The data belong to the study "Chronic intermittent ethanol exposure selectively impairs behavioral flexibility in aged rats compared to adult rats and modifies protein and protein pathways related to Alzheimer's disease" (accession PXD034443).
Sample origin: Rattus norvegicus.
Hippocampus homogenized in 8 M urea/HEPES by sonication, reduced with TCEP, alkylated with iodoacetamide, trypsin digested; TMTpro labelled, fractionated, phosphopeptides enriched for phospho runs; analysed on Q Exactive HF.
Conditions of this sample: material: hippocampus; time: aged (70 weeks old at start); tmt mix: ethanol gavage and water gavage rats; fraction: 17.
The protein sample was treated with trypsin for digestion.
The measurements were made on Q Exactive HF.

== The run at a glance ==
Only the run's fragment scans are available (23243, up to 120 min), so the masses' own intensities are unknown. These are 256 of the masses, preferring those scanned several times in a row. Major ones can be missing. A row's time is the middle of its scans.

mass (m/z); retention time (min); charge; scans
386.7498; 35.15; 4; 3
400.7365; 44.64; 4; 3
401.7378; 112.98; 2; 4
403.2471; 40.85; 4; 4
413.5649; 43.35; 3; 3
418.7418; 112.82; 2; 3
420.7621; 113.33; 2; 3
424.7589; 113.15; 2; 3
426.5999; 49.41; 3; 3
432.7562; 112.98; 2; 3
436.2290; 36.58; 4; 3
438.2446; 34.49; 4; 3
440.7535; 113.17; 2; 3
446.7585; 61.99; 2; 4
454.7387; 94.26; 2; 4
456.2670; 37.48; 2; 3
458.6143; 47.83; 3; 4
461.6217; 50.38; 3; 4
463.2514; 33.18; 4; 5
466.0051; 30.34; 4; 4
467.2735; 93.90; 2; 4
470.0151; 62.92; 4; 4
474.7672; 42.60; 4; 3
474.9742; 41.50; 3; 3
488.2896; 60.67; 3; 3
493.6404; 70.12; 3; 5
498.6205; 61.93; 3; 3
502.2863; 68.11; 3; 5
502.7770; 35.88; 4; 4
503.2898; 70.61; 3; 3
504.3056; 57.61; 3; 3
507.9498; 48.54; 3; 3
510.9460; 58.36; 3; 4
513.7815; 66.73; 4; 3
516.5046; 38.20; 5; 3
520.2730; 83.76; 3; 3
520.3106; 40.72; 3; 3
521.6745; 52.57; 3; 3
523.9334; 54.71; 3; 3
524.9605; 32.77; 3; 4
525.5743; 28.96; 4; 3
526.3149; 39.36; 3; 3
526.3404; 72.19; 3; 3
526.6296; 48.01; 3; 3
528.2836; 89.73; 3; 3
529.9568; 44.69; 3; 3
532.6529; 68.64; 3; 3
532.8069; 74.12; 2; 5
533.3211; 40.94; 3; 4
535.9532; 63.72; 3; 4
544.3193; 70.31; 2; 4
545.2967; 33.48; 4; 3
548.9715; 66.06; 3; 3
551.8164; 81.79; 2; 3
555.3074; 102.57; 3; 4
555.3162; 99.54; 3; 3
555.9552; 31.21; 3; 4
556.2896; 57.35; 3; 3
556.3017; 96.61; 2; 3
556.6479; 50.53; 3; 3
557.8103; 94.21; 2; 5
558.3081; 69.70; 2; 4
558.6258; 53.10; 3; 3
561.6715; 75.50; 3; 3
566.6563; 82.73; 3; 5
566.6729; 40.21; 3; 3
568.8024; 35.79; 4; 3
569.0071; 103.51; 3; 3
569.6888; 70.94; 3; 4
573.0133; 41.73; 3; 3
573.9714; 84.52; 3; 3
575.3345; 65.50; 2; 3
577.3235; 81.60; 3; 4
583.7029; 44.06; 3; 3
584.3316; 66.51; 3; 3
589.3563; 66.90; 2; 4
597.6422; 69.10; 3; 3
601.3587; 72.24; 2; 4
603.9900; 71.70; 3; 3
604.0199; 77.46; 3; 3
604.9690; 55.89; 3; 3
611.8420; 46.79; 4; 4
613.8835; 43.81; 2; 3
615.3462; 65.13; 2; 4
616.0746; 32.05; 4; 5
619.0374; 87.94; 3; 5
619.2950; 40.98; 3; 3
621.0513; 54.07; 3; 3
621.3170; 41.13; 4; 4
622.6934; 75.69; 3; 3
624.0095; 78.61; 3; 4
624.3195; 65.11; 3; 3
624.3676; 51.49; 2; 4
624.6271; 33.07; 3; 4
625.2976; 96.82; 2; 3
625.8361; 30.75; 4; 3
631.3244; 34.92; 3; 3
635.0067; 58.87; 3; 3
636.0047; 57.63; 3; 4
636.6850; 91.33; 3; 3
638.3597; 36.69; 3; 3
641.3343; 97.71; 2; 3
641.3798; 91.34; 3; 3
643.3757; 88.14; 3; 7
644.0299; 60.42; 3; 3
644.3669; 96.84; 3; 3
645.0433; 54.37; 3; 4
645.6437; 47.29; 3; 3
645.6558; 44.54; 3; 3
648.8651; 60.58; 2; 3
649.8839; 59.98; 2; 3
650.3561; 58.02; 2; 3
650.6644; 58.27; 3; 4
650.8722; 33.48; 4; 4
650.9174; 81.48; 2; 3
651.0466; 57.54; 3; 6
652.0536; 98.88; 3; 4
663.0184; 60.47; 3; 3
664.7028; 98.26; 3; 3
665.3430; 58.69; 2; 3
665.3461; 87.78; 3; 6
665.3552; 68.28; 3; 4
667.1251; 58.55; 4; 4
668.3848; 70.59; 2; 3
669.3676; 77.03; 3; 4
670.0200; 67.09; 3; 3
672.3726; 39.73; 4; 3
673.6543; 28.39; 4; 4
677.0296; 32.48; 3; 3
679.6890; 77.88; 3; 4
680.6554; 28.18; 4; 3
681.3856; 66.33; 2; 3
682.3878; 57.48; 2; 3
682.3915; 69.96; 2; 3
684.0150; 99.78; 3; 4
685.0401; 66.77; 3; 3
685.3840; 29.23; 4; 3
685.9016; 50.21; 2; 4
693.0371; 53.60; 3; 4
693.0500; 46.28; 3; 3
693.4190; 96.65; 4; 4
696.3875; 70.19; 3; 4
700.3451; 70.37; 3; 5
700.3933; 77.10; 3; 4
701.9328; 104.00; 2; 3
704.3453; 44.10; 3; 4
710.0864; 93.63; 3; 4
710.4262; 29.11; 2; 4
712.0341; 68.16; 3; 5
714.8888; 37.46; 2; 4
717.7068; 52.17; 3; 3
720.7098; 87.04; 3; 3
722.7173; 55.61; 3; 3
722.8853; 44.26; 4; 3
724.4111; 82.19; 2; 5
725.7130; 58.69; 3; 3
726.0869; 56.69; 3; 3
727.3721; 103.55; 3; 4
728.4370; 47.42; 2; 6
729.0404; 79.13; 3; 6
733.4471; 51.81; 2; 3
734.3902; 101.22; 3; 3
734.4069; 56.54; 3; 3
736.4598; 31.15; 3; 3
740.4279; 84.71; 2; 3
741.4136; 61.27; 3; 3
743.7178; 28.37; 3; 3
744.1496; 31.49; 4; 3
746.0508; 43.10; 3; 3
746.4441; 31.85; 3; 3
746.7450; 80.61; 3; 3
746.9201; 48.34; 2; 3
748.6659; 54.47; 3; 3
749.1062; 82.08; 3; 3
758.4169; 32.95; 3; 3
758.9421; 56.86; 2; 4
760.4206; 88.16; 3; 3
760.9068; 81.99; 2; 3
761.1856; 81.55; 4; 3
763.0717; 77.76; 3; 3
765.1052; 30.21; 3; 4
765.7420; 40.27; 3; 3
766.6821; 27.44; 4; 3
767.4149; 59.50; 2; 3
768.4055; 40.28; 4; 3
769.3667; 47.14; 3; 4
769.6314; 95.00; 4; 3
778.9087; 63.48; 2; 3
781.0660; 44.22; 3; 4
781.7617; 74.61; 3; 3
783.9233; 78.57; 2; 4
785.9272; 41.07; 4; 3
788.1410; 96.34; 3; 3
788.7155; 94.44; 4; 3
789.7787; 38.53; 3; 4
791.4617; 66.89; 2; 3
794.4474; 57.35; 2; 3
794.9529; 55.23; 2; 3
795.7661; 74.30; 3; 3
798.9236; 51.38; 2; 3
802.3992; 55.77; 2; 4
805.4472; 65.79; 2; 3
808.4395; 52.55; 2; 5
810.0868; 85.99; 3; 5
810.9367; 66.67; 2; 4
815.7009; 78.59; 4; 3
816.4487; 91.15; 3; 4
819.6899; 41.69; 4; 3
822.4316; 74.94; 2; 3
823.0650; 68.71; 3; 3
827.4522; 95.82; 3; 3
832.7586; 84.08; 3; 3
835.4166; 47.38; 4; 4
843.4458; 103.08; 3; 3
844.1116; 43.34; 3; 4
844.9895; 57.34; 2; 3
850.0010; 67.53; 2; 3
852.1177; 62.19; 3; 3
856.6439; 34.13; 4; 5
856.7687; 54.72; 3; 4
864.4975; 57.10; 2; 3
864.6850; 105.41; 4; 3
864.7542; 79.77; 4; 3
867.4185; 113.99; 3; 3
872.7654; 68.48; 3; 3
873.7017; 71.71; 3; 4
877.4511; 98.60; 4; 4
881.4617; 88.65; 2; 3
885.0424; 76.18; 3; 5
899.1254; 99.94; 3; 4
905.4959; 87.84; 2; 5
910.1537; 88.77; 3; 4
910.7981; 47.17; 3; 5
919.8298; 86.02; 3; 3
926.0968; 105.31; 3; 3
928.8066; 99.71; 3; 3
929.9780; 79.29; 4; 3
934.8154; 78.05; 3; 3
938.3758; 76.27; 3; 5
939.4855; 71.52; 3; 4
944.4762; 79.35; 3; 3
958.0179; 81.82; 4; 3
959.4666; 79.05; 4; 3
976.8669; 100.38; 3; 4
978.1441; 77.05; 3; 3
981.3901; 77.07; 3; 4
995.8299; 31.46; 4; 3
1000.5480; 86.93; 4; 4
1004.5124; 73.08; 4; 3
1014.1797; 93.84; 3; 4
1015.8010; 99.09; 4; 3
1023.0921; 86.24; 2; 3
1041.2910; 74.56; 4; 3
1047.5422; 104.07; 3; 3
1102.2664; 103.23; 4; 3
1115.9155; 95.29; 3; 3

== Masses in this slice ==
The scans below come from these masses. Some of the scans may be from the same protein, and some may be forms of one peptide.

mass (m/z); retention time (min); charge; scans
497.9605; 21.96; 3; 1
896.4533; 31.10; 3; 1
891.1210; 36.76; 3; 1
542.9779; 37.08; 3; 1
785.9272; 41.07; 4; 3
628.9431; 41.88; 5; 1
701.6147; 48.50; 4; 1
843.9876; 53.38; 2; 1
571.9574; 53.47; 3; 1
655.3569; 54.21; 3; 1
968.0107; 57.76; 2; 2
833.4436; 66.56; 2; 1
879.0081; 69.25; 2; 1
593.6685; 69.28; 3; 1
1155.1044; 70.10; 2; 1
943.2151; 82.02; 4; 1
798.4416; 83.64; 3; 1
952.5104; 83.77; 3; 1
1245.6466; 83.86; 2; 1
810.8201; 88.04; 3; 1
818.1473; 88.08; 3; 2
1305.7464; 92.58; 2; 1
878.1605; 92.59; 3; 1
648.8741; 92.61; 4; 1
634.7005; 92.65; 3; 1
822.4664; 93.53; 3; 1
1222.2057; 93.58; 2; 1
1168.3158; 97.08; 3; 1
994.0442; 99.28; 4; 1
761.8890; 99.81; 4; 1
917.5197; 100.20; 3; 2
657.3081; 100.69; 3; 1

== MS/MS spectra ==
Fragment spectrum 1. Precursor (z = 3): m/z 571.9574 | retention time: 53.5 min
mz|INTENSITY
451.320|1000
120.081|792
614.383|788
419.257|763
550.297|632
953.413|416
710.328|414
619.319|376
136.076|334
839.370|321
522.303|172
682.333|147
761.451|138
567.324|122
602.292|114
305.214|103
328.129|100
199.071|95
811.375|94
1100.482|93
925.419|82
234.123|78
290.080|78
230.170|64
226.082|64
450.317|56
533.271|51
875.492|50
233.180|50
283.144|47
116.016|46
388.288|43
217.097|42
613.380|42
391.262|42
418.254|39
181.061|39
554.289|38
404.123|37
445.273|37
Ion assignments:
451.32  y1 +K(+304.21)
614.38  y2 +Y
761.45  y3 +F
875.49  y4 +N
419.26  b1 +(+304.21)-N
550.30  b2 +M
710.33  b3 +C(+57.02)
839.37  b4 +E
953.41  b5 +N
1100.48  b6 +F
533.27  b2-NH3
391.26  a1
522.30  a2
682.33  a3
811.38  a4
925.42  a5
290.08  C(+57.02)E internal
404.12  C(+57.02)EN internal
120.08  immonium F
136.08  immonium Y
305.21  intact tag
Plausible peptides:
#1 (+304.21)-NMC(+57.02)ENFYK(+304.21)	99%
Protein: Synaptojanin-1 (Synj1, Q62910)

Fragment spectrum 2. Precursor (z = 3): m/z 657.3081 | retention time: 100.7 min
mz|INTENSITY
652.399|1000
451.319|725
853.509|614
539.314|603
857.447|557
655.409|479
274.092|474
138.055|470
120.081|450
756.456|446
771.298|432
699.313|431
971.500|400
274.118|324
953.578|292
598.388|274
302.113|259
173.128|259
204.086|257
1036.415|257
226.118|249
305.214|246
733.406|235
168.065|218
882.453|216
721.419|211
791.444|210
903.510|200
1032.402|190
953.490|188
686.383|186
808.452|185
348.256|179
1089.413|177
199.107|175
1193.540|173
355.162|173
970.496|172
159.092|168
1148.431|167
Ion assignments: none
Plausible peptides: no reliable match

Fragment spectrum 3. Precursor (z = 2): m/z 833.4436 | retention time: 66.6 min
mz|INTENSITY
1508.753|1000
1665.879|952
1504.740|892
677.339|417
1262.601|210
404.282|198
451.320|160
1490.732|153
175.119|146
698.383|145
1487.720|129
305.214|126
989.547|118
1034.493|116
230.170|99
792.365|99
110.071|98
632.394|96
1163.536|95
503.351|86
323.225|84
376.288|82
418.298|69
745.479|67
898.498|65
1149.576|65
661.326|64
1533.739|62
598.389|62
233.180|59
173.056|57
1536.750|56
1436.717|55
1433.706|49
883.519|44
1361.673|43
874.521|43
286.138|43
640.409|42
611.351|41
Ion assignments:
175.12  y1 +R
677.34  y5
792.37  y6 +D
1034.49  y8 +LE
1163.54  y9 +E
1262.60  y10 +V
404.28  b1 +(+304.21)-V
503.35  b2 +V
632.39  b3 +E
745.48  b4 +L
874.52  b5 +E
989.55  b6 +D
1149.58  b7 +C(+57.02)
376.29  a1
1665.88  precursor
305.21  intact tag
Plausible peptides:
#1 (+304.21)-VVELEDC(+57.02)ITQR	99%
Protein: Golgin subfamily A member 4 (Golga4, Q5U4E6)

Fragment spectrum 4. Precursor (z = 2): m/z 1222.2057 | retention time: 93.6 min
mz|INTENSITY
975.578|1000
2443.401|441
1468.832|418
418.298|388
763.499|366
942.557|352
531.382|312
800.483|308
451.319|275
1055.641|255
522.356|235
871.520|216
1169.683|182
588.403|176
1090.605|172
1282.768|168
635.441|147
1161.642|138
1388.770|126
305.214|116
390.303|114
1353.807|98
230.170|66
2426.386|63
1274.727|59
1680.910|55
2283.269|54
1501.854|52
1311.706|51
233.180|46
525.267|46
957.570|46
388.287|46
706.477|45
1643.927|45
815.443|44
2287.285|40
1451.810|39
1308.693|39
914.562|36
Ion assignments:
451.32  y1 +K(+304.21)
522.36  y2 +A
635.44  y3 +L
706.48  y4 +A
763.50  y5 +G
975.58  y7 +PD
1090.61  y8 +D
1161.64  y9 +A
1274.73  y10 +L
1388.77  y11 +N
1501.85  y12 +I
1643.93  y14 +AA
418.30  b1 +(+304.21)-L
531.38  b2 +L
588.40  b3 +G
800.48  b5 +PD
871.52  b6 +A
942.56  b7 +A
1055.64  b8 +I
1169.68  b9 +N
1282.77  b10 +L
1353.81  b11 +A
1468.83  b12 +D
1680.91  b14 +PD
957.57  y7-H2O
1451.81  b12-NH3
390.30  a1
914.56  a7
2443.40  precursor
525.27  PDGALA internal
305.21  intact tag
Plausible peptides:
#1 (+304.21)-LLGPDAAINLADPDGALAK(+304.21)	99%
Protein: Dynactin subunit 2 (Dctn2, Q6AYH5)

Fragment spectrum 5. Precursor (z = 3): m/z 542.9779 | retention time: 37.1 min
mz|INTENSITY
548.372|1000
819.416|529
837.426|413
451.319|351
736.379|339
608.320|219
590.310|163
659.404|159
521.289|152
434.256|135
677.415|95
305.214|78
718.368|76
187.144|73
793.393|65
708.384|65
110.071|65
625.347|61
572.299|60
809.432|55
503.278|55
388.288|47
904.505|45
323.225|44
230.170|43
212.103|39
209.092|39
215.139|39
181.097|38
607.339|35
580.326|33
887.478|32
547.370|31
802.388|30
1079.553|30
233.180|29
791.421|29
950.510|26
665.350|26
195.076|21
Ion assignments:
451.32  y1 +K(+304.21)
548.37  y2 +P
677.42  y3 +E
434.26  b1 +(+304.21)-E
521.29  b2 +S
608.32  b3 +S
736.38  b4 +Q
837.43  b5 +T
950.51  b6 +I
1079.55  b7 +E
659.40  y3-H2O
503.28  b2-H2O
590.31  b3-H2O
718.37  b4-H2O
819.42  b5-H2O
580.33  a3
708.38  a4
809.43  a5
187.14  TI-CO internal
215.14  TI internal
305.21  intact tag
Plausible peptides:
#1 (+304.21)-ESSQTIEPK(+304.21)	99%
Protein: Synaptojanin-1 (Synj1, Q62910)

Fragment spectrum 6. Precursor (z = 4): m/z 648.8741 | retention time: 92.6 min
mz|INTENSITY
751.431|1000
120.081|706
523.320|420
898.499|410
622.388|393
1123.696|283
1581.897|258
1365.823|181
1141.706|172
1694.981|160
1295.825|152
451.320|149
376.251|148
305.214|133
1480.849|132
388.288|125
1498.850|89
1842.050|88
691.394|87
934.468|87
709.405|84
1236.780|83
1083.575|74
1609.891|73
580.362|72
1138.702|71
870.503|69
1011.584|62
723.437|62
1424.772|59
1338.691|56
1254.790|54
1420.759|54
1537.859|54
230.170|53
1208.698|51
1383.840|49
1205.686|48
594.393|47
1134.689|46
Ion assignments:
451.32  y1 +K(+304.21)
580.36  y2 +E
709.41  y3 +E
1141.71  y4 +K(+304.21)
1254.79  y5 +I
1383.84  y6 +E
1498.85  y7 +D
1581.90  y8 +T(-18.01)
1694.98  y9 +L
1842.05  y10 +F
376.25  b1 +(+304.21)-A
523.32  b2 +F
622.39  b3 +V
751.43  b4 +E
898.50  b5 +F
1011.58  b6 +L
1338.69  b9 +T(-18.01)DE
691.39  y3-H2O
1123.70  y4-H2O
1236.78  y5-H2O
1365.82  y6-H2O
1480.85  y7-H2O
594.39  a3
723.44  a4
870.50  a5
120.08  immonium F
305.21  intact tag
Plausible peptides:
#1 (+304.21)-AFVEFLT(-18.01)DEIK(+304.21)EEK(+304.21)	45%
#2 (+304.21)-AFVEFLTD(-18.01)EIK(+304.21)EEK(+304.21)	25%
#3 (+304.21)-AFVEFLTDE(-18.01)IK(+304.21)EEK(+304.21)	20%
Protein: Complement component 1 Q subcomponent-binding protein, mitochondrial (C1qbp, O35796)

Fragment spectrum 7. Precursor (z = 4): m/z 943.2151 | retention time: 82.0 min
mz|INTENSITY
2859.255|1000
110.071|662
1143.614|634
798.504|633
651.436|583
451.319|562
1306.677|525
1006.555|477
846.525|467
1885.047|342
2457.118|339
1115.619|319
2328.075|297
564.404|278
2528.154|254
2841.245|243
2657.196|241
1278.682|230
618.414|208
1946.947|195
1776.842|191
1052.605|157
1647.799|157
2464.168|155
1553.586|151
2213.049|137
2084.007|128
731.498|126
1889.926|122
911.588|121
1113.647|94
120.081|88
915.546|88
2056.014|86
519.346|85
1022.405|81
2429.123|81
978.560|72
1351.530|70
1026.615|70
Ion assignments:
451.32  y1 +K(+304.21)
564.40  y2 +I
651.44  y3 +S
798.50  y4 +F
911.59  y5 +I
1026.62  y6 +D
1113.65  y7 +S
2464.17  y19
519.35  b2 +(+304.21)-TL
618.41  b3 +V
731.50  b4 +L
846.53  b5 +D
1006.56  b6 +C(+57.02)
1143.61  b7 +H
1306.68  b8 +Y
1647.80  b11 +PED
1776.84  b12 +E
1889.93  b13 +I
1946.95  b14 +G
2084.01  b15 +H
2213.05  b16 +E
2328.08  b17 +D
2457.12  b18 +E
2528.15  b19 +A
2657.20  b20 +E
2859.26  b22 +SD
2841.25  b22-H2O
978.56  a6
1115.62  a7
1278.68  a8
2056.01  a15
2429.12  a18
110.07  immonium H
120.08  immonium F
Plausible peptides:
#1 (+304.21)-TLVLDC(+57.02)HYPEDEIGHEDEAESDIFSIK(+304.21)	99%
Protein: Complement component 1 Q subcomponent-binding protein, mitochondrial (C1qbp, O35796)

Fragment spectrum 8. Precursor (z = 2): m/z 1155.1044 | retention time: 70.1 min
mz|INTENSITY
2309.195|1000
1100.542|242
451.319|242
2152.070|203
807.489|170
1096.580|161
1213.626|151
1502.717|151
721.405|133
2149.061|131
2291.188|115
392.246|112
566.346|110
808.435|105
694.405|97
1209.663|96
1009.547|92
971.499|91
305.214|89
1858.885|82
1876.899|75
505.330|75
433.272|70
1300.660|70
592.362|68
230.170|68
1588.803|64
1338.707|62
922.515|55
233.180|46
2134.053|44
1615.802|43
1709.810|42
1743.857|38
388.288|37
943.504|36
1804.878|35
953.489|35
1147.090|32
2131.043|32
Ion assignments:
451.32  y1 +K(+304.21)
566.35  y2 +D
694.41  y3 +Q
807.49  y4 +L
922.52  y5 +D
1009.55  y6 +S
1096.58  y7 +S
1209.66  y8 +L
1338.71  y9 +E
1588.80  y11 +SY
1804.88  y13 +SE
392.25  b1 +(+304.21)-S
505.33  b2 +L
592.36  b3 +S
721.41  b4 +E
808.44  b5 +S
971.50  b6 +Y
1100.54  b7 +E
1213.63  b8 +L
1300.66  b9 +S
1502.72  b11 +SD
1615.80  b12 +L
1743.86  b13 +Q
1858.89  b14 +D
953.49  b6-H2O
943.50  a6
2309.20  precursor
305.21  intact tag
Plausible peptides:
#1 (+304.21)-SLSESYELSSDLQDK(+304.21)	99%
Protein: IQ motif and SEC7 domain-containing protein 1 (Iqsec1, A0A0G2JUG7)

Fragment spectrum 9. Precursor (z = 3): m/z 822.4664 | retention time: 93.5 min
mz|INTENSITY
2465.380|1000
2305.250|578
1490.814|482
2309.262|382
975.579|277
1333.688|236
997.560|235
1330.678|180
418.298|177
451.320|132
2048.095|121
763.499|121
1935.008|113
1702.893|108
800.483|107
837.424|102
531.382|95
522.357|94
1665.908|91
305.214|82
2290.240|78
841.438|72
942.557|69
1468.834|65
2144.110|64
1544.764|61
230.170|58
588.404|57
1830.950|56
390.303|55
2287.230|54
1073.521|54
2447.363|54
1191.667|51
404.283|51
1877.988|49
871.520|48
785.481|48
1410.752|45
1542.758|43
Relative to scan 4, this peptide measures about 21.98 Da heavier. Shared peaks include scan 4's b3, b5, b6, b7, y1, y2, y5 and y7. Moved by the same mass: that scan's b12 to 1490.81, b14 to 1702.89, y11 to 1410.75, y14 to 1665.91.
Ion assignments:
451.32  y1 +K(+304.21)
522.36  y2 +A
763.50  y5 +GAL
975.58  y7 +PD
1410.75  y11
1665.91  y14 +AAI
1877.99  y16 +PD
1935.01  y17 +G
2048.10  y18 +L
418.30  b1 +(+304.21)-L
531.38  b2 +L
588.40  b3 +G
800.48  b5 +PD
871.52  b6 +A
942.56  b7 +A
1490.81  b12
1702.89  b14 +PD
1830.95  b16 +GA
390.30  a1
2465.38  precursor
305.21  intact tag
Plausible peptides:
#1 (+304.21)-LLGPDAAINLADPDGALAK(+304.21), carrying a sodium ion in place of a proton (+21.982 Da) at an undetermined site	90%
Protein: Dynactin subunit 2 (Dctn2, Q6AYH5)

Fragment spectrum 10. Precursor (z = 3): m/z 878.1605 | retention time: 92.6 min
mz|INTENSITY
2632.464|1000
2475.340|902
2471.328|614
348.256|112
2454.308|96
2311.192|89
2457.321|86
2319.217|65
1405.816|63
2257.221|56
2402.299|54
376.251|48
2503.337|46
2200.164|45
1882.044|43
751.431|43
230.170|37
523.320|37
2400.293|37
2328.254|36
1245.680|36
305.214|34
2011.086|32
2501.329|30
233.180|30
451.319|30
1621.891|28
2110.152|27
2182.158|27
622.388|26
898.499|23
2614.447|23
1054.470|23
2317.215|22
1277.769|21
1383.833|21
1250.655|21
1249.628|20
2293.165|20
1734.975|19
Ion assignments:
451.32  y1 +K(+304.21)
1383.83  y6
1621.89  y8 +TD(+21.98)
1734.98  y9 +L
1882.04  y10 +F
2011.09  y11 +E
2110.15  y12 +V
2257.22  y13 +F
376.25  b1 +(+304.21)-A
523.32  b2 +F
622.39  b3 +V
751.43  b4 +E
898.50  b5 +F
1249.63  b8 +LTD(+21.98)
2182.16  b13
348.26  a1
2632.46  precursor
305.21  intact tag
Plausible peptides:
#1 (+304.21)-AFVEFLTDEIK(+304.21)EEK(+304.21) and a sodium ion in place of a proton (+21.982 Da), position not fixed by the fragments	40%
Protein: Complement component 1 Q subcomponent-binding protein, mitochondrial (C1qbp, O35796), if the peptide is right

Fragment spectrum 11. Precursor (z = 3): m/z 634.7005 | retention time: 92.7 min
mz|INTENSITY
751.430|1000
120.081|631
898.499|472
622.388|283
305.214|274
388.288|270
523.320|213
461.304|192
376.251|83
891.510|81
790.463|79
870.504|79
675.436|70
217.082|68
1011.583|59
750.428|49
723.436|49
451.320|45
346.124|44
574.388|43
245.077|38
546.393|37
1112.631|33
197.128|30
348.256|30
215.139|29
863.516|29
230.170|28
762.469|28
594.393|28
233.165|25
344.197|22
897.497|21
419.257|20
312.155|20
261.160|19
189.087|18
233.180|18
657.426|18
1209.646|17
Ion assignments:
451.32  y1 +K(+304.21)
675.44  y3 +E(-18.01)I
790.46  y4 +D
891.51  y5 +T
376.25  b1 +(+304.21)-A
523.32  b2 +F
622.39  b3 +V
751.43  b4 +E
898.50  b5 +F
1011.58  b6 +L
1112.63  b7 +T
546.39  y2-H2O
657.43  y3-H2O
1209.65  b8-H2O
348.26  a1
594.39  a3
723.44  a4
870.50  a5
189.09  TD-CO internal
197.13  LT-H2O internal
215.14  LT internal
217.08  TD internal
233.17  FL-CO internal
261.16  FL internal
120.08  immonium F
305.21  intact tag
Plausible peptides:
#1 (+304.21)-AFVEFLTDE(-18.01)IK(+304.21)	80%
Protein: Complement component 1 Q subcomponent-binding protein, mitochondrial (C1qbp, O35796), if the peptide is right

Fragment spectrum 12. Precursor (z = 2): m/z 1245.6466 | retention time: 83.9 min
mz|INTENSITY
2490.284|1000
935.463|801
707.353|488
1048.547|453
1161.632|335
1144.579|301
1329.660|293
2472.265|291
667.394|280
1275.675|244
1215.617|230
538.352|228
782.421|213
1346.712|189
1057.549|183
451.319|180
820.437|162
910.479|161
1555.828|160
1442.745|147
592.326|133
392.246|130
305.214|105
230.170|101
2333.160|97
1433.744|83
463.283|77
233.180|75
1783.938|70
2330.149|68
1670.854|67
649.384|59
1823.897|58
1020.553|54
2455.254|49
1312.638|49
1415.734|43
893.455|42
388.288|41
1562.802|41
Ion assignments:
451.32  y1 +K(+304.21)
538.35  y2 +S
667.39  y3 +E
782.42  y4 +D
910.48  y5 +Q
1057.55  y6 +F
1144.58  y7 +S
1215.62  y8 +A
1329.66  y9 +N
1442.75  y10 +L
1555.83  y11 +L
1670.85  y12 +D
1783.94  y13 +L
392.25  b1 +(+304.21)-S
463.28  b2 +A
592.33  b3 +E
707.35  b4 +D
820.44  b5 +L
935.46  b6 +D
1048.55  b7 +L
1161.63  b8 +L
1275.68  b9 +N
1346.71  b10 +A
1433.74  b11 +S
1823.90  b14 +FQD
649.38  y3-H2O
893.46  y5-NH3
1312.64  y9-NH3
1415.73  b11-H2O
1562.80  b12-H2O
1020.55  a7
2490.28  precursor
305.21  intact tag
Plausible peptides:
#1 (+304.21)-SAEDLDLLNASFQDESK(+304.21)	99%
Protein: Synaptojanin-1 (Synj1, Q62910)

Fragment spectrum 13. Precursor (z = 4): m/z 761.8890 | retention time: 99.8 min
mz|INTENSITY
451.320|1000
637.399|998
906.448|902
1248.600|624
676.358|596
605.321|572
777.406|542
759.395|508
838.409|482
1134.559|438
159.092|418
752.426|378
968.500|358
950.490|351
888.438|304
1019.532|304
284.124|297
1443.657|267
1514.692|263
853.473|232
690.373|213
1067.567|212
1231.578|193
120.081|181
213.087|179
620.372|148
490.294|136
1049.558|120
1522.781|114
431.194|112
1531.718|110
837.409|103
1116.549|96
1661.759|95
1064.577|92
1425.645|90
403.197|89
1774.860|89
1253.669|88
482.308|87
Ion assignments:
451.32  y1 +K(+304.21)
637.40  y2 +W
752.43  y3 +D
853.47  y4 +T
968.50  y5 +D
1067.57  y6 +V
1253.67  y8 +SV
490.29  b2 +(+304.21)-GQ
605.32  b3 +D
676.36  b4 +A
777.41  b5 +T
906.45  b6 +E
1019.53  b7 +L
1134.56  b8 +D
1248.60  b9 +N
1531.72  b12 +PDA
620.37  y2-NH3
950.49  y5-H2O
1049.56  y6-H2O
759.40  b5-H2O
888.44  b6-H2O
1116.55  b8-H2O
1231.58  b9-NH3
1443.66  b11-NH3
1514.69  b12-NH3
1661.76  b13-NH3
213.09  PD internal
284.12  PDA internal
431.19  PDAF internal
120.08  immonium F
159.09  immonium W
Plausible peptides:
#1 (+304.21)-GQDATELDNPDAFLSVVDTDWK(+304.21)	99%
Protein: Isoform 2 of Protein NDRG4 (Ndrg4, Q9Z2L9-2) (or a close relative)

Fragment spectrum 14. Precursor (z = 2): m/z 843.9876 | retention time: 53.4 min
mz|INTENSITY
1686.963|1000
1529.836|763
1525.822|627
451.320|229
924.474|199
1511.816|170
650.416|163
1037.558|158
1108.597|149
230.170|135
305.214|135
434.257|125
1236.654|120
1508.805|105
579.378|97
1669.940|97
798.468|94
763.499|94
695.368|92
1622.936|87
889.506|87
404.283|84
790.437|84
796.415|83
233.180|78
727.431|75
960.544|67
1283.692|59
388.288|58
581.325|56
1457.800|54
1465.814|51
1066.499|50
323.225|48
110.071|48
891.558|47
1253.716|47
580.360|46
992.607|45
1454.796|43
Ion assignments:
451.32  y1 +K(+304.21)
579.38  y2 +Q
650.42  y3 +A
763.50  y4 +L
891.56  y5 +Q
992.61  y6 +T
1253.72  y8 +FN
434.26  b1 +(+304.21)-E
581.33  b2 +F
695.37  b3 +N
796.42  b4 +T
924.47  b5 +Q
1037.56  b6 +L
1108.60  b7 +A
1236.65  b8 +Q
1686.96  precursor
305.21  intact tag
Plausible peptides:
#1 (+304.21)-EFNTQLAQK(+304.21)	99%
Protein: Golgin subfamily A member 4 (Golga4, Q5U4E6)

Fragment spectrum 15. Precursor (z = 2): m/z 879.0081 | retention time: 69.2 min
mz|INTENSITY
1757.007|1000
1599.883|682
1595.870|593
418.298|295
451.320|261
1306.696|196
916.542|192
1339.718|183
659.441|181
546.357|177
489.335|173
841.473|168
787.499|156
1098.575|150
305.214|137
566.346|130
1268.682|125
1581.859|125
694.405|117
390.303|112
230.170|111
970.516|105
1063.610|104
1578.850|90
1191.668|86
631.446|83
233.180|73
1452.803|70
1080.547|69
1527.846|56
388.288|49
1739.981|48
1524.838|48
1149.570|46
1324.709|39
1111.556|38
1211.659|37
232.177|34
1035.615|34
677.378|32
Ion assignments:
451.32  y1 +K(+304.21)
566.35  y2 +D
694.41  y3 +Q
841.47  y4 +F
970.52  y5 +E
1098.58  y6 +Q
1211.66  y7 +I
1268.68  y8 +G
1339.72  y9 +A
418.30  b1 +(+304.21)-L
489.34  b2 +A
546.36  b3 +G
659.44  b4 +I
787.50  b5 +Q
916.54  b6 +E
1063.61  b7 +F
1191.67  b8 +Q
1306.70  b9 +D
677.38  y3-NH3
390.30  a1
631.45  a4
1035.62  a7
1757.01  precursor
305.21  intact tag
Plausible peptides:
#1 (+304.21)-LAGIQEFQDK(+304.21)	99%
Protein: Synaptojanin-1 (Synj1, Q62910)

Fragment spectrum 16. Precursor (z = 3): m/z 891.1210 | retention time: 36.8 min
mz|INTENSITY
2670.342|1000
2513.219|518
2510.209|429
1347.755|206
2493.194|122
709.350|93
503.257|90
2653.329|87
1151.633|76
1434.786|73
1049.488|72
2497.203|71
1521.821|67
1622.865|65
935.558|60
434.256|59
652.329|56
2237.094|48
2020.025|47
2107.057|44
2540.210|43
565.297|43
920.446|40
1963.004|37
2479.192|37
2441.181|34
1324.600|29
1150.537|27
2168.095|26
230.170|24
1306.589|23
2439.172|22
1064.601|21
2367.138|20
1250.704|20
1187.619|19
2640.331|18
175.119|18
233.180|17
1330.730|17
Ion assignments:
175.12  y1 +R
503.26  y5
935.56  y6 +K(+304.21)
1064.60  y7 +E
1151.63  y8 +S
1250.70  y9 +V
1347.76  y10 +P
1434.79  y11 +S
1521.82  y12 +S
1622.87  y13 +T
1963.00  y16 +PNE
2020.03  y17 +G
2107.06  y18 +S
434.26  b1 +(+304.21)-E
565.30  b2 +M
652.33  b3 +S
709.35  b4 +G
920.45  b6 +PN
1049.49  b7 +E
1150.54  b8 +T
1324.60  b10 +SS
1330.73  y10-NH3
1306.59  b10-H2O
Plausible peptides:
#1 (+304.21)-EMSGPNETSSPVSEK(+304.21)PSGSR	99%
Protein: SRC kinase signaling inhibitor 1 (Srcin1, A0ABK0LBK2)

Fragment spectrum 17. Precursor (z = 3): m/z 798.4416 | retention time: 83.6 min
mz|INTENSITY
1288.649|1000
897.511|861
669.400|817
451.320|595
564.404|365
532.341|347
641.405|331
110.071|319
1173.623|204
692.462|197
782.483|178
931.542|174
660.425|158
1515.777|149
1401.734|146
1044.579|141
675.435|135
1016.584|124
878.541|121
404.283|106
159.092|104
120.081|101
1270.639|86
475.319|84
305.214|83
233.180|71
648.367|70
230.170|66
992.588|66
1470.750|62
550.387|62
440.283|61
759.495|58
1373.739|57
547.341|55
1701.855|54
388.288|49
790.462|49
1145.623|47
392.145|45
Ion assignments:
451.32  y1 +K(+304.21)
564.40  y2 +I
692.46  y3 +Q
878.54  y4 +W
992.59  y5 +N
404.28  b1 +(+304.21)-V
475.32  b2 +A
532.34  b3 +G
669.40  b4 +H
782.48  b5 +I
897.51  b6 +D
1044.58  b7 +F
1173.62  b8 +E
1288.65  b9 +D
1401.73  b10 +L
1515.78  b11 +N
1701.86  b12 +W
675.44  y3-NH3
1270.64  b9-H2O
641.41  a4
1016.58  a7
1145.62  a8
1373.74  a10
392.15  DFE internal
110.07  immonium H
120.08  immonium F
159.09  immonium W
305.21  intact tag
Plausible peptides:
#1 (+304.21)-VAGHIDFEDLNWQIK(+304.21)	99%
Protein: Retinol dehydrogenase 13 (ENSRNOG00000062480, A0A8I6AG15)

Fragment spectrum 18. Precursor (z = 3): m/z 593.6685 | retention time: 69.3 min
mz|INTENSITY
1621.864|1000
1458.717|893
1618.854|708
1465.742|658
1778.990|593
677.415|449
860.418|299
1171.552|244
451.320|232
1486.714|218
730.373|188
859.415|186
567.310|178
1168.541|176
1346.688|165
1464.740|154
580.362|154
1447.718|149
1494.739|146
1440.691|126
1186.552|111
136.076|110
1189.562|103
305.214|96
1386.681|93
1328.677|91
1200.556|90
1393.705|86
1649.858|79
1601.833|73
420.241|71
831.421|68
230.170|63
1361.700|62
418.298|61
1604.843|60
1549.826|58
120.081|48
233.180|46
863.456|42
Ion assignments: none
Plausible peptides: unassigned

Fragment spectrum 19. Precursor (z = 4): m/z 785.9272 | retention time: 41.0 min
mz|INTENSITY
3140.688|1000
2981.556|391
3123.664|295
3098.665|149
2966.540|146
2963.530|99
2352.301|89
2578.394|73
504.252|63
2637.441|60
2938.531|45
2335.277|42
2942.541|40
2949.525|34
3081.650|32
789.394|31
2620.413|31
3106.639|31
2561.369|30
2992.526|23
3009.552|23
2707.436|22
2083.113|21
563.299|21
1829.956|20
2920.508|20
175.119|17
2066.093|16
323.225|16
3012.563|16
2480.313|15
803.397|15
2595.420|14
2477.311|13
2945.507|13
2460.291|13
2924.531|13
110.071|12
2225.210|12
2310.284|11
Ion assignments:
175.12  y1 +R
504.25  y5
803.40  y8 +AIN(+0.98)
1829.96  y17
2083.11  y19 +PR
2352.30  y21 +LR
2578.39  y23 +PE
2707.44  y24 +E
563.30  b2 +(+304.21)-EE
789.39  b4 +PE
2225.21  b16
2637.44  b20
2066.09  y19-NH3
2335.28  y21-NH3
2561.37  y23-NH3
2620.41  b20-NH3
2949.53  b24-NH3
3140.69  precursor
110.07  immonium H
Plausible peptides:
#1 (+304.21)-EEPELRPRPPRPLESHLAIN(+0.98)GSANR	85%
Protein: IQ motif and SEC7 domain-containing protein 1 (Iqsec1, A0A0G2JUG7)

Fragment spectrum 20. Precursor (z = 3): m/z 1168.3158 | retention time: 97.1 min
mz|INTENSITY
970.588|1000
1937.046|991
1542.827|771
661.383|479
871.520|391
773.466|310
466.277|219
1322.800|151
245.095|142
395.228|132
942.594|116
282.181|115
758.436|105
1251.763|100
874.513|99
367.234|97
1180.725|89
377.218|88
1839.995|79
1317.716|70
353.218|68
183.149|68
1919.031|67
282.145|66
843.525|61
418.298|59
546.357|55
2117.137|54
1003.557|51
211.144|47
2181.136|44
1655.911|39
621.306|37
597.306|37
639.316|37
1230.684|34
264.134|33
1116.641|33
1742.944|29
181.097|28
Ion assignments:
466.28  y4
773.47  y7 +PPL
874.51  y8 +T
1003.56  y9 +E
1116.64  y10 +L
1230.68  y11 +N
1317.72  y12 +S
1542.83  y14 +PQ
1655.91  y15 +I
1742.94  y16 +S
1840.00  y17 +P
1937.05  y18 +P
2181.14  y20 +PM(+15.99)
418.30  b1 +(+304.21)-L
546.36  b2 +Q
661.38  b3 +D
758.44  b4 +P
871.52  b5 +L
970.59  b6 +V
1180.73  b8 +PI
1251.76  b9 +A
1322.80  b10 +A
1919.03  y18-H2O
2117.14  y20-CH4SO
843.53  a5
942.59  a6
183.15  PL-CO internal
211.14  PL internal
245.10  PM(+15.99) internal
264.13  PPS-H2O internal
282.15  PPS internal
282.18  PIA internal
353.22  PIAA internal
395.23  PPSI internal
597.31  PIAAPM(+15.99) internal
639.32  PM(+15.99)PPSI internal
Plausible peptides:
#1 (+304.21)-LQDPLVPIAAPM(+15.99)PPSIPQSNLETPPLPPPR	99%
Protein: Synaptojanin-1 (Synj1, Q62910)

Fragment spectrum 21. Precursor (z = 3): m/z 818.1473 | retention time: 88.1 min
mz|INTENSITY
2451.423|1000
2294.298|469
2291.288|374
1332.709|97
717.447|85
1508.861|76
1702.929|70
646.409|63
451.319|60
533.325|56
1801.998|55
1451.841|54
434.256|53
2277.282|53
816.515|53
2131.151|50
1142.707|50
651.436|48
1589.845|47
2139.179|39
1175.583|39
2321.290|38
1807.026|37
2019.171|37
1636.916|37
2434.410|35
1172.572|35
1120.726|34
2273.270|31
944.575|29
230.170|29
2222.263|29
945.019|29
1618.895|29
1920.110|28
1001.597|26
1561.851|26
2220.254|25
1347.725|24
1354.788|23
Ion assignments:
451.32  y1 +K(+304.21)
651.44  y3 +SI
1120.73  y8
1354.79  y10 +PD(+21.98)
1451.84  y11 +P
1508.86  y12 +G
1636.92  y13 +Q
1807.03  y15 +AV
1920.11  y16 +I
2019.17  y17 +V
434.26  b1 +(+304.21)-E
533.33  b2 +V
646.41  b3 +I
717.45  b4 +A
816.52  b5 +V
944.58  b6 +Q
1001.60  b7 +G
1332.71  b10 +PPD(+21.98)
1589.85  b13 +GTV
1702.93  b14 +L
1802.00  b15 +V
1618.90  y13-H2O
1561.85  a13
Plausible peptides:
#1 (+304.21)-EVIAVQGPPDGTVLVSIK(+304.21) + a sodium ion in place of a proton (+21.982 Da) (site open)	90%
Protein: Synaptojanin-1 (Synj1, Q62910)

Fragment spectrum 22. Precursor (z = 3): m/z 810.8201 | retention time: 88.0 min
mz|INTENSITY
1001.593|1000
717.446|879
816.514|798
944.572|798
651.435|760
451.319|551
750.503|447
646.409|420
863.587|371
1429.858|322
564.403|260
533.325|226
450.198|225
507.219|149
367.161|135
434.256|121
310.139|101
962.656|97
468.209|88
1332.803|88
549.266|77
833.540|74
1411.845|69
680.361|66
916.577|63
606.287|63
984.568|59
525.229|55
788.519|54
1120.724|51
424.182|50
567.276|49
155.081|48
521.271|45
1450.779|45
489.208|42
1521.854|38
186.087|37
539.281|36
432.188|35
Against scan 21, the neutral mass is about 21.98 Da lighter. The peaks in common include scan 21's b3, b4, b5, b6, b7, y1, y3 and y8. Moved by the same mass: scan 21's y10 to 1332.80, y11 to 1429.86.
Ion assignments:
451.32  y1 +K(+304.21)
564.40  y2 +I
651.44  y3 +S
750.50  y4 +V
863.59  y5 +L
962.66  y6 +V
1120.72  y8 +GT
1332.80  y10 +PD
1429.86  y11 +P
434.26  b1 +(+304.21)-E
533.33  b2 +V
646.41  b3 +I
717.45  b4 +A
816.51  b5 +V
944.57  b6 +Q
1001.59  b7 +G
1411.85  y11-H2O
984.57  b7-NH3
1450.78  b12-H2O
788.52  a5
916.58  a6
155.08  GP internal
186.09  QG internal
310.14  PPD internal
367.16  GPPD internal
468.21  PPDGT internal
567.28  PPDGTV internal
Plausible peptides:
#1 (+304.21)-EVIAVQGPPDGTVLVSIK(+304.21)	99%
Protein: Synaptojanin-1 (Synj1, Q62910)

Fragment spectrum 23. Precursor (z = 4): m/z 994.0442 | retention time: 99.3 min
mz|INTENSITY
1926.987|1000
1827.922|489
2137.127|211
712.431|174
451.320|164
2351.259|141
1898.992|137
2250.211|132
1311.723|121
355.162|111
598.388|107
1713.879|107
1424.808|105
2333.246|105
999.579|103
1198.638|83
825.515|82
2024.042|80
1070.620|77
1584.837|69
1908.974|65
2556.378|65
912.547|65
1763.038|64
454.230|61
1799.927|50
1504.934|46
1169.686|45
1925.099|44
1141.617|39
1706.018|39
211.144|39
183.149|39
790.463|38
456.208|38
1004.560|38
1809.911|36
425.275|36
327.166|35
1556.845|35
Ion assignments:
451.32  y1 +K(+304.21)
598.39  y2 +F
712.43  y3 +N
825.52  y4 +L
912.55  y5 +S
999.58  y6 +S
1070.62  y7 +A
1169.69  y8 +V
790.46  b5
1004.56  b7 +VD
1141.62  b8 +H
1198.64  b9 +G
1311.72  b10 +I
1424.81  b11 +L
1584.84  b12 +C(+57.02)
1713.88  b13 +E
1827.92  b14 +N
1926.99  b15 +V
2024.04  b16 +P
2137.13  b17 +I
2250.21  b18 +I
2351.26  b19 +T
1809.91  b14-H2O
1908.97  b15-H2O
2333.25  b19-H2O
1556.85  a12
1799.93  a14
1898.99  a15
183.15  PI-CO internal
211.14  PI internal
327.17  TPAG internal
355.16  PAGE internal
425.28  PIIT internal
454.23  PAGEV internal
Plausible peptides:
#1 (+304.21)-GTVIDVDHGILC(+57.02)ENVPIITPAGEVVASSLNFK(+304.21)	99%
Protein: ATP-binding cassette sub-family D member 2 (Abcd2, Q9QY44)

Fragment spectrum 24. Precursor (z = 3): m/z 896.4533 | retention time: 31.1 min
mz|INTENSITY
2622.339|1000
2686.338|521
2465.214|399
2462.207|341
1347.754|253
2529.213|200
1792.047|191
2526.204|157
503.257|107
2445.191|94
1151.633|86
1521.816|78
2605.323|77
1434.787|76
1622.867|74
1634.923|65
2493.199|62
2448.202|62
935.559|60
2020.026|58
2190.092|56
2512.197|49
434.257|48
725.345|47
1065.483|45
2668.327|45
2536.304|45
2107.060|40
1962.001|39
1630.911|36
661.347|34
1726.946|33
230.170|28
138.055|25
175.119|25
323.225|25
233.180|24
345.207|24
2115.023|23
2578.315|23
Relative to scan 16, this peptide measures about 16.00 Da heavier. Recurring here: scan 16's y6, y8, y10, y11, y12, y13, y17 and y18. Shifted by that mass: that scan's b4 to 725.35, b7 to 1065.48.
Ion assignments:
175.12  y1 +R
503.26  y5
935.56  y6 +K(+304.21)
1151.63  y8 +SE
1347.75  y10 +PV
1434.79  y11 +S
1521.82  y12 +S
1622.87  y13 +T
2020.03  y17
2107.06  y18 +S
434.26  b1 +(+304.21)-E
725.35  b4 +M(+15.99)SG
1065.48  b7 +PNE
2190.09  y19-CH4SO
661.35  b4-CH4SO
Plausible peptides:
#1 (+304.21)-EM(+15.99)SGPNETSSPVSEK(+304.21)PSGSR	99%
Protein: SRC kinase signaling inhibitor 1 (Srcin1, A0ABK0LBK2)

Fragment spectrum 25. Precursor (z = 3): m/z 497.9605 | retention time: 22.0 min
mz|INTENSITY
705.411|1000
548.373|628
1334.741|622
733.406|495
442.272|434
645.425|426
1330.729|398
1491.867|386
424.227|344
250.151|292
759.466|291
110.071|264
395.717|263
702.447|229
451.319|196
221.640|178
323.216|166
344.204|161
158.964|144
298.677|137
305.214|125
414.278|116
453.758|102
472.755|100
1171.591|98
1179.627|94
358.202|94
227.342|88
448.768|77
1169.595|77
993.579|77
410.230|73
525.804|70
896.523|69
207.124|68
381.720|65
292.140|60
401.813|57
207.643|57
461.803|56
Ion assignments:
451.32  y1 +K(+304.21)
548.37  y2 +P
645.43  y3 +P
323.22  y3++
702.45  y4 +G
759.47  y5 +G
896.52  y6 +H
448.77  y6++
993.58  y7 +P
525.80  y8++ +G
442.27  b1 +(+304.21)-H
221.64  b1++
250.15  b2++ +G
298.68  b3++ +P
733.41  b4 +H
395.72  b5++ +G
424.23  b6++ +G
472.76  b7++ +P
358.20  b4-H2O++
414.28  a1
705.41  a4
1491.87  precursor
292.14  GPH internal
110.07  immonium H
305.21  intact tag
Plausible peptides:
#1 (+304.21)-HGPHGGPPK(+304.21)	99%
Protein: IQ motif and SEC7 domain-containing protein 1 (Iqsec1, A0A0G2JUG7)

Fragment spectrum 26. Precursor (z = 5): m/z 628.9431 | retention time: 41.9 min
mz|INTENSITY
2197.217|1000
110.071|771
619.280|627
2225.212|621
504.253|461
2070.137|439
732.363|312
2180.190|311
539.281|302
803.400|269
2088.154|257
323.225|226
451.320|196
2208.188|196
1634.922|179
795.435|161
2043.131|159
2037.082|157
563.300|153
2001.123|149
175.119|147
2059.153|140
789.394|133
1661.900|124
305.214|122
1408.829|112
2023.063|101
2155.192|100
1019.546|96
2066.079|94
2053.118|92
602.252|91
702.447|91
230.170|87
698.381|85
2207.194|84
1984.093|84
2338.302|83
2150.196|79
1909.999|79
The same neutral mass as scan 19, at another charge. The peaks in common include scan 19's b2, b4, b16, y1, y5 and y8.
Ion assignments:
175.12  y1 +R
504.25  y5
619.28  y6 +N(+0.98)
732.36  y7 +I
803.40  y8 +A
563.30  b2 +(+304.21)-EE
789.39  b4 +PE
2001.12  b14
2088.15  b15 +S
2225.21  b16 +H
2338.30  b17 +L
602.25  y6-NH3
2066.08  y19-NH3
1984.09  b14-NH3
2070.14  b15-H2O
2207.19  b16-H2O
2208.19  b16-NH3
2197.22  a16
110.07  immonium H
305.21  intact tag
Plausible peptides:
#1 (+304.21)-EEPELRPRPPRPLESHLAIN(+0.98)GSANR	90%
Protein: IQ motif and SEC7 domain-containing protein 1 (Iqsec1, A0A0G2JUG7)

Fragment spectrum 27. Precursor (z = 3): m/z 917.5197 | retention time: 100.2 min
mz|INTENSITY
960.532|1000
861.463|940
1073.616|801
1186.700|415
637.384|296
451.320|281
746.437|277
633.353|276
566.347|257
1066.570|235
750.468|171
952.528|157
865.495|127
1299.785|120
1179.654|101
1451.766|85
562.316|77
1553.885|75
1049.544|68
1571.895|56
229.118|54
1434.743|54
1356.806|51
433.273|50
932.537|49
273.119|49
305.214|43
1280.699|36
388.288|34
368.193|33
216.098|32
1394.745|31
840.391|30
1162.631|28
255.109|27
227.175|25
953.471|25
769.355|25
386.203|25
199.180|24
Ion assignments:
451.32  y1 +K(+304.21)
566.35  y2 +D
637.38  y3 +A
750.47  y4 +L
865.50  y5 +D
952.53  y6 +S
1066.57  y7 +N
1179.65  y8 +L
1280.70  y9 +T
1394.75  y10 +N
1451.77  y11 +G
433.27  b1 +(+304.21)-Q
562.32  b2 +E
633.35  b3 +A
746.44  b4 +I
861.46  b5 +D
960.53  b6 +V
1073.62  b7 +L
1186.70  b8 +L
1299.79  b9 +L
1356.81  b10 +G
1571.90  b12 +NT
1049.54  y7-NH3
1162.63  y8-NH3
1434.74  y11-NH3
1553.89  b12-H2O
932.54  a6
199.18  LL-CO internal
216.10  NT internal
227.18  LL internal
229.12  ID internal
255.11  GNT-H2O internal
273.12  GNT internal
386.20  LGNT internal
305.21  intact tag
Plausible peptides:
#1 (+304.21)-QEAIDVLLLGNTLNSDLADK(+304.21)	99%
Protein: Synaptojanin-1 (Synj1, Q62910)

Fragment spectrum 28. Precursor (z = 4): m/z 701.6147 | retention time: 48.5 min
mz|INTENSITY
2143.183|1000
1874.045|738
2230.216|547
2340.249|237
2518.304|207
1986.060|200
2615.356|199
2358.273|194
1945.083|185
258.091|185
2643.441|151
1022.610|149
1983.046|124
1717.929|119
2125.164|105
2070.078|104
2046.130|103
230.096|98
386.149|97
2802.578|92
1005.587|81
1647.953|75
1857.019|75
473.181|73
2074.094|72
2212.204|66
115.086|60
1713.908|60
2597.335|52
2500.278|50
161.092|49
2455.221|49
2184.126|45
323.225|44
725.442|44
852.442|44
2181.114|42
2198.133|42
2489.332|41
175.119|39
Ion assignments:
175.12  y1 +R
725.44  y6
1022.61  y9 +PSL
1005.59  y9-NH3
Plausible peptides:
#1 (+304.21)-TSPC(+57.02)QSPTAPEYSAPSLPIRPSR	60%
Protein: Synaptojanin-1 (Synj1, Q62910), if the peptide is right

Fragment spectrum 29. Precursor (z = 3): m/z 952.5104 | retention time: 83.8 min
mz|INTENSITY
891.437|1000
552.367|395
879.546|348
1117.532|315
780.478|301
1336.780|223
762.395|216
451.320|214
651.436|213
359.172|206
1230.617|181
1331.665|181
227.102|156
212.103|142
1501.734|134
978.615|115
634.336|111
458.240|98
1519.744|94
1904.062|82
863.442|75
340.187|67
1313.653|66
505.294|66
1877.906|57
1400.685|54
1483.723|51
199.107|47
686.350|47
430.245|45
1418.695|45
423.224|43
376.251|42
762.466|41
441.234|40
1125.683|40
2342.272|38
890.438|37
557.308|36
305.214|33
Ion assignments:
451.32  y1 +K(+304.21)
552.37  y2 +T
651.44  y3 +V
780.48  y4 +E
879.55  y5 +V
978.62  y6 +V
1125.68  y7 +F
1336.78  y9 +PN
376.25  b1 +(+304.21)-A
505.29  b2 +E
634.34  b3 +E
762.40  b4 +Q
891.44  b5 +E
1117.53  b7 +PE
1230.62  b8 +L
1331.67  b9 +T
1418.70  b10 +S
1519.74  b11 +T
1877.91  b14 +PNF
762.47  y4-H2O
1313.65  b9-H2O
1400.69  b10-H2O
1501.73  b11-H2O
863.44  a5
199.11  TP internal
212.10  PN internal
227.10  EP internal
340.19  PEL internal
359.17  PNF internal
441.23  PELT internal
458.24  PNFV internal
557.31  PNFVV internal
686.35  PNFVVE internal
305.21  intact tag
Plausible peptides:
#1 (+304.21)-AEEQEPELTSTPNFVVEVTK(+304.21)	99%
Protein: Complement component 1 Q subcomponent-binding protein, mitochondrial (C1qbp, O35796)

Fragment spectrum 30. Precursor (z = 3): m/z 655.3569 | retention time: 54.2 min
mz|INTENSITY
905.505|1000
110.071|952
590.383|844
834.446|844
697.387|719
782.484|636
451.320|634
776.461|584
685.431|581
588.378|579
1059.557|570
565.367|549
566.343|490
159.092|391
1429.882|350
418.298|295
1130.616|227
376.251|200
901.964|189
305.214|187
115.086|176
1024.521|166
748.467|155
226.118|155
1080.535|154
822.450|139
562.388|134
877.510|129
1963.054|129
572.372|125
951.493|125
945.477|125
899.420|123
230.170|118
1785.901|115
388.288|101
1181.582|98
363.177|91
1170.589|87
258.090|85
Ion assignments:
451.32  y1 +K(+304.21)
566.34  y2 +D
697.39  y3 +M
834.45  y4 +H
1059.56  y6 +PQ
376.25  b1 +(+304.21)-A
590.38  b3 +TI
776.46  b4 +W
905.51  b5 +E
1130.62  b7 +PQ
945.48  y5-NH3
1170.59  y7-H2O
572.37  b3-H2O
562.39  a3
748.47  a4
877.51  a5
226.12  PQ internal
363.18  PQH internal
110.07  immonium H
159.09  immonium W
305.21  intact tag
Plausible peptides:
#1 (+304.21)-ATIWEPQHMDK(+304.21)	99%
Protein: EFR3 homolog A (Efr3a, A0ABK0LXL3)

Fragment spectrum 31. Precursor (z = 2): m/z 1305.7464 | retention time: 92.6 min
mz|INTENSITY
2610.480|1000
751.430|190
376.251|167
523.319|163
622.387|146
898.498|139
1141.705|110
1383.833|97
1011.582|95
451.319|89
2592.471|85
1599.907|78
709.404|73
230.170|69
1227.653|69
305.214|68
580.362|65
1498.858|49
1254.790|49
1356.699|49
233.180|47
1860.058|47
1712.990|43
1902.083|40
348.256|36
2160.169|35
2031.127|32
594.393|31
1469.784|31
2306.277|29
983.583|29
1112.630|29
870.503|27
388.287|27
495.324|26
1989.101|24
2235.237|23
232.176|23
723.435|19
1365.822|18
Ion assignments:
451.32  y1 +K(+304.21)
580.36  y2 +E
709.40  y3 +E
1141.71  y4 +K(+304.21)
1254.79  y5 +I
1383.83  y6 +E
1498.86  y7 +D
1599.91  y8 +T
1712.99  y9 +L
1860.06  y10 +F
1989.10  y11 +E
2235.24  y13 +FV
376.25  b1 +(+304.21)-A
523.32  b2 +F
622.39  b3 +V
751.43  b4 +E
898.50  b5 +F
1011.58  b6 +L
1112.63  b7 +T
1227.65  b8 +D
1356.70  b9 +E
1469.78  b10 +I
1902.08  b11 +K(+304.21)
2031.13  b12 +E
2160.17  b13 +E
1365.82  y6-H2O
348.26  a1
495.32  a2
594.39  a3
723.44  a4
870.50  a5
983.58  a6
2610.48  precursor
305.21  intact tag
Plausible peptides:
#1 (+304.21)-AFVEFLTDEIK(+304.21)EEK(+304.21)	99%
Protein: Complement component 1 Q subcomponent-binding protein, mitochondrial (C1qbp, O35796)

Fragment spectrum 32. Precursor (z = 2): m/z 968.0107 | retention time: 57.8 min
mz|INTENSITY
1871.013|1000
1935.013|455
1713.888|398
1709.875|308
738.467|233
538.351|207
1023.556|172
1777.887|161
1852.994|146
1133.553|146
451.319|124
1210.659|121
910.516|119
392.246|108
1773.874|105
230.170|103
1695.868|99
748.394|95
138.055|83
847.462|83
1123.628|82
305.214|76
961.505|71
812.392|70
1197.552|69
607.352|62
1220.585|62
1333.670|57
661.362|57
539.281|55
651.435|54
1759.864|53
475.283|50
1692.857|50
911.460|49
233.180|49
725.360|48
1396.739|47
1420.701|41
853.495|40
Ion assignments:
451.32  y1 +K(+304.21)
538.35  y2 +S
651.44  y3 +I
738.47  y4 +S
853.50  y5 +D
910.52  y6 +G
1123.63  y8 +VN
1210.66  y9 +S
1396.74  y10 +W
392.25  b1 +(+304.21)-S
539.28  b2 +M(+15.99)
725.36  b3 +W
812.39  b4 +S
911.46  b5 +V
1197.55  b8 +NGD
475.28  b2-CH4SO
661.36  b3-CH4SO
748.39  b4-CH4SO
847.46  b5-CH4SO
961.51  b6-CH4SO
1133.55  b8-CH4SO
1220.59  b9-CH4SO
1333.67  b10-CH4SO
1420.70  b11-CH4SO
1935.01  precursor
305.21  intact tag
Plausible peptides:
#1 (+304.21)-SM(+15.99)WSVNGDSISK(+304.21)	99%
Protein: Synaptojanin-1 (Synj1, Q62910)

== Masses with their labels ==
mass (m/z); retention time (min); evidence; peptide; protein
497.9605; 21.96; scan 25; (+304.21)-HGPHGGPPK(+304.21); Iqsec1
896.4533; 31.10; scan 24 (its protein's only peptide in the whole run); (+304.21)-EM(+15.99)SGPNETSSPVSEK(+304.21)PSGSR; Srcin1 (rests on one peptide)
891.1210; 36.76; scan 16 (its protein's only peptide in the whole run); (+304.21)-EMSGPNETSSPVSEK(+304.21)PSGSR; Srcin1 (rests on one peptide)
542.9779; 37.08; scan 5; (+304.21)-ESSQTIEPK(+304.21); Synj1
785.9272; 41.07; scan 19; (+304.21)-EEPELRPRPPRPLESHLAIN(+0.98)GSANR; Iqsec1
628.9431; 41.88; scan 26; (+304.21)-EEPELRPRPPRPLESHLAIN(+0.98)GSANR; Iqsec1
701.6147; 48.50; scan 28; (+304.21)-TSPC(+57.02)QSPTAPEYSAPSLPIRPSR (uncertain); Synj1, if the peptide is right
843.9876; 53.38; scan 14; (+304.21)-EFNTQLAQK(+304.21); Golga4
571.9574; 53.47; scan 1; (+304.21)-NMC(+57.02)ENFYK(+304.21); Synj1
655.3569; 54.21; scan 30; (+304.21)-ATIWEPQHMDK(+304.21); Efr3a
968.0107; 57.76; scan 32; (+304.21)-SM(+15.99)WSVNGDSISK(+304.21); Synj1
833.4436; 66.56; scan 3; (+304.21)-VVELEDC(+57.02)ITQR; Golga4
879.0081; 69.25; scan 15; (+304.21)-LAGIQEFQDK(+304.21); Synj1
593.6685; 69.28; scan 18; unknown; -
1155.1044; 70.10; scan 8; (+304.21)-SLSESYELSSDLQDK(+304.21); Iqsec1
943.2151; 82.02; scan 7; (+304.21)-TLVLDC(+57.02)HYPEDEIGHEDEAESDIFSIK(+304.21); C1qbp
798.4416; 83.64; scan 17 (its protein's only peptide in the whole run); (+304.21)-VAGHIDFEDLNWQIK(+304.21); Retinol dehydrogenase 13 (A0A8I6AG15) (rests on one peptide)
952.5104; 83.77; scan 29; (+304.21)-AEEQEPELTSTPNFVVEVTK(+304.21); C1qbp
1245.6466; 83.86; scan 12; (+304.21)-SAEDLDLLNASFQDESK(+304.21); Synj1
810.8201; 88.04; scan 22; (+304.21)-EVIAVQGPPDGTVLVSIK(+304.21); Synj1
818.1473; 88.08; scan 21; (+304.21)-EVIAVQGPPDGTVLVSIK(+304.21) with a sodium ion in place of a proton (+21.982 Da); the site is not settled; Synj1
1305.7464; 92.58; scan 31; (+304.21)-AFVEFLTDEIK(+304.21)EEK(+304.21); C1qbp
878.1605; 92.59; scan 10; (+304.21)-AFVEFLTDEIK(+304.21)EEK(+304.21) plus a sodium ion in place of a proton (+21.982 Da), site not determined (only a guess); C1qbp, if the peptide is right
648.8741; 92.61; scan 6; (+304.21)-AFVEFLT(-18.01)DEIK(+304.21)EEK(+304.21) (site uncertain); C1qbp
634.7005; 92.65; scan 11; (+304.21)-AFVEFLTDE(-18.01)IK(+304.21) (uncertain); C1qbp, if the peptide is right
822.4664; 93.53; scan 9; (+304.21)-LLGPDAAINLADPDGALAK(+304.21), carrying a sodium ion in place of a proton (+21.982 Da) at an undetermined site; Dctn2
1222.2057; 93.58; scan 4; (+304.21)-LLGPDAAINLADPDGALAK(+304.21); Dctn2
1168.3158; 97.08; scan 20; (+304.21)-LQDPLVPIAAPM(+15.99)PPSIPQSNLETPPLPPPR; Synj1
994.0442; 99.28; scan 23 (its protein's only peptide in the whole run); (+304.21)-GTVIDVDHGILC(+57.02)ENVPIITPAGEVVASSLNFK(+304.21); Abcd2 (rests on one peptide)
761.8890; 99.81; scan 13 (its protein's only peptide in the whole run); (+304.21)-GQDATELDNPDAFLSVVDTDWK(+304.21); Ndrg4 (or a close relative) (rests on one peptide)
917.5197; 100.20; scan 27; (+304.21)-QEAIDVLLLGNTLNSDLADK(+304.21); Synj1
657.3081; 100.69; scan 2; unknown; -

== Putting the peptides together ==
- Scans 1, 5, 12, 15, 20, 21, 22, 27 and 32: 8 peptides of Synaptojanin-1 (Synj1, Q62910). These scans cover residues 427-438, 473-492, 519-526, 568-577, 820-836, 884-901, 1095-1103 and 1257-1286 of its 1574 residues. Scan 28 may belong here too.
- Scans 3 and 14: 2 peptides of Golgin subfamily A member 4 (Golga4, Q5U4E6). These scans cover residues 1561-1571 and 2032-2040 of its 2259 residues.
- Scans 6, 7, 29 and 31: 3 peptides of Complement component 1 Q subcomponent-binding protein, mitochondrial (C1qbp, O35796). These scans cover residues 79-92, 153-172 and 178-204 of its 279 residues. Scans 10 and 11 may belong here too.
- Scans 8, 19, 25 and 26: 3 peptides of IQ motif and SEC7 domain-containing protein 1 (Iqsec1, A0A0G2JUG7). These scans cover residues 105-119, 419-427 and 432-456 of its 962 residues.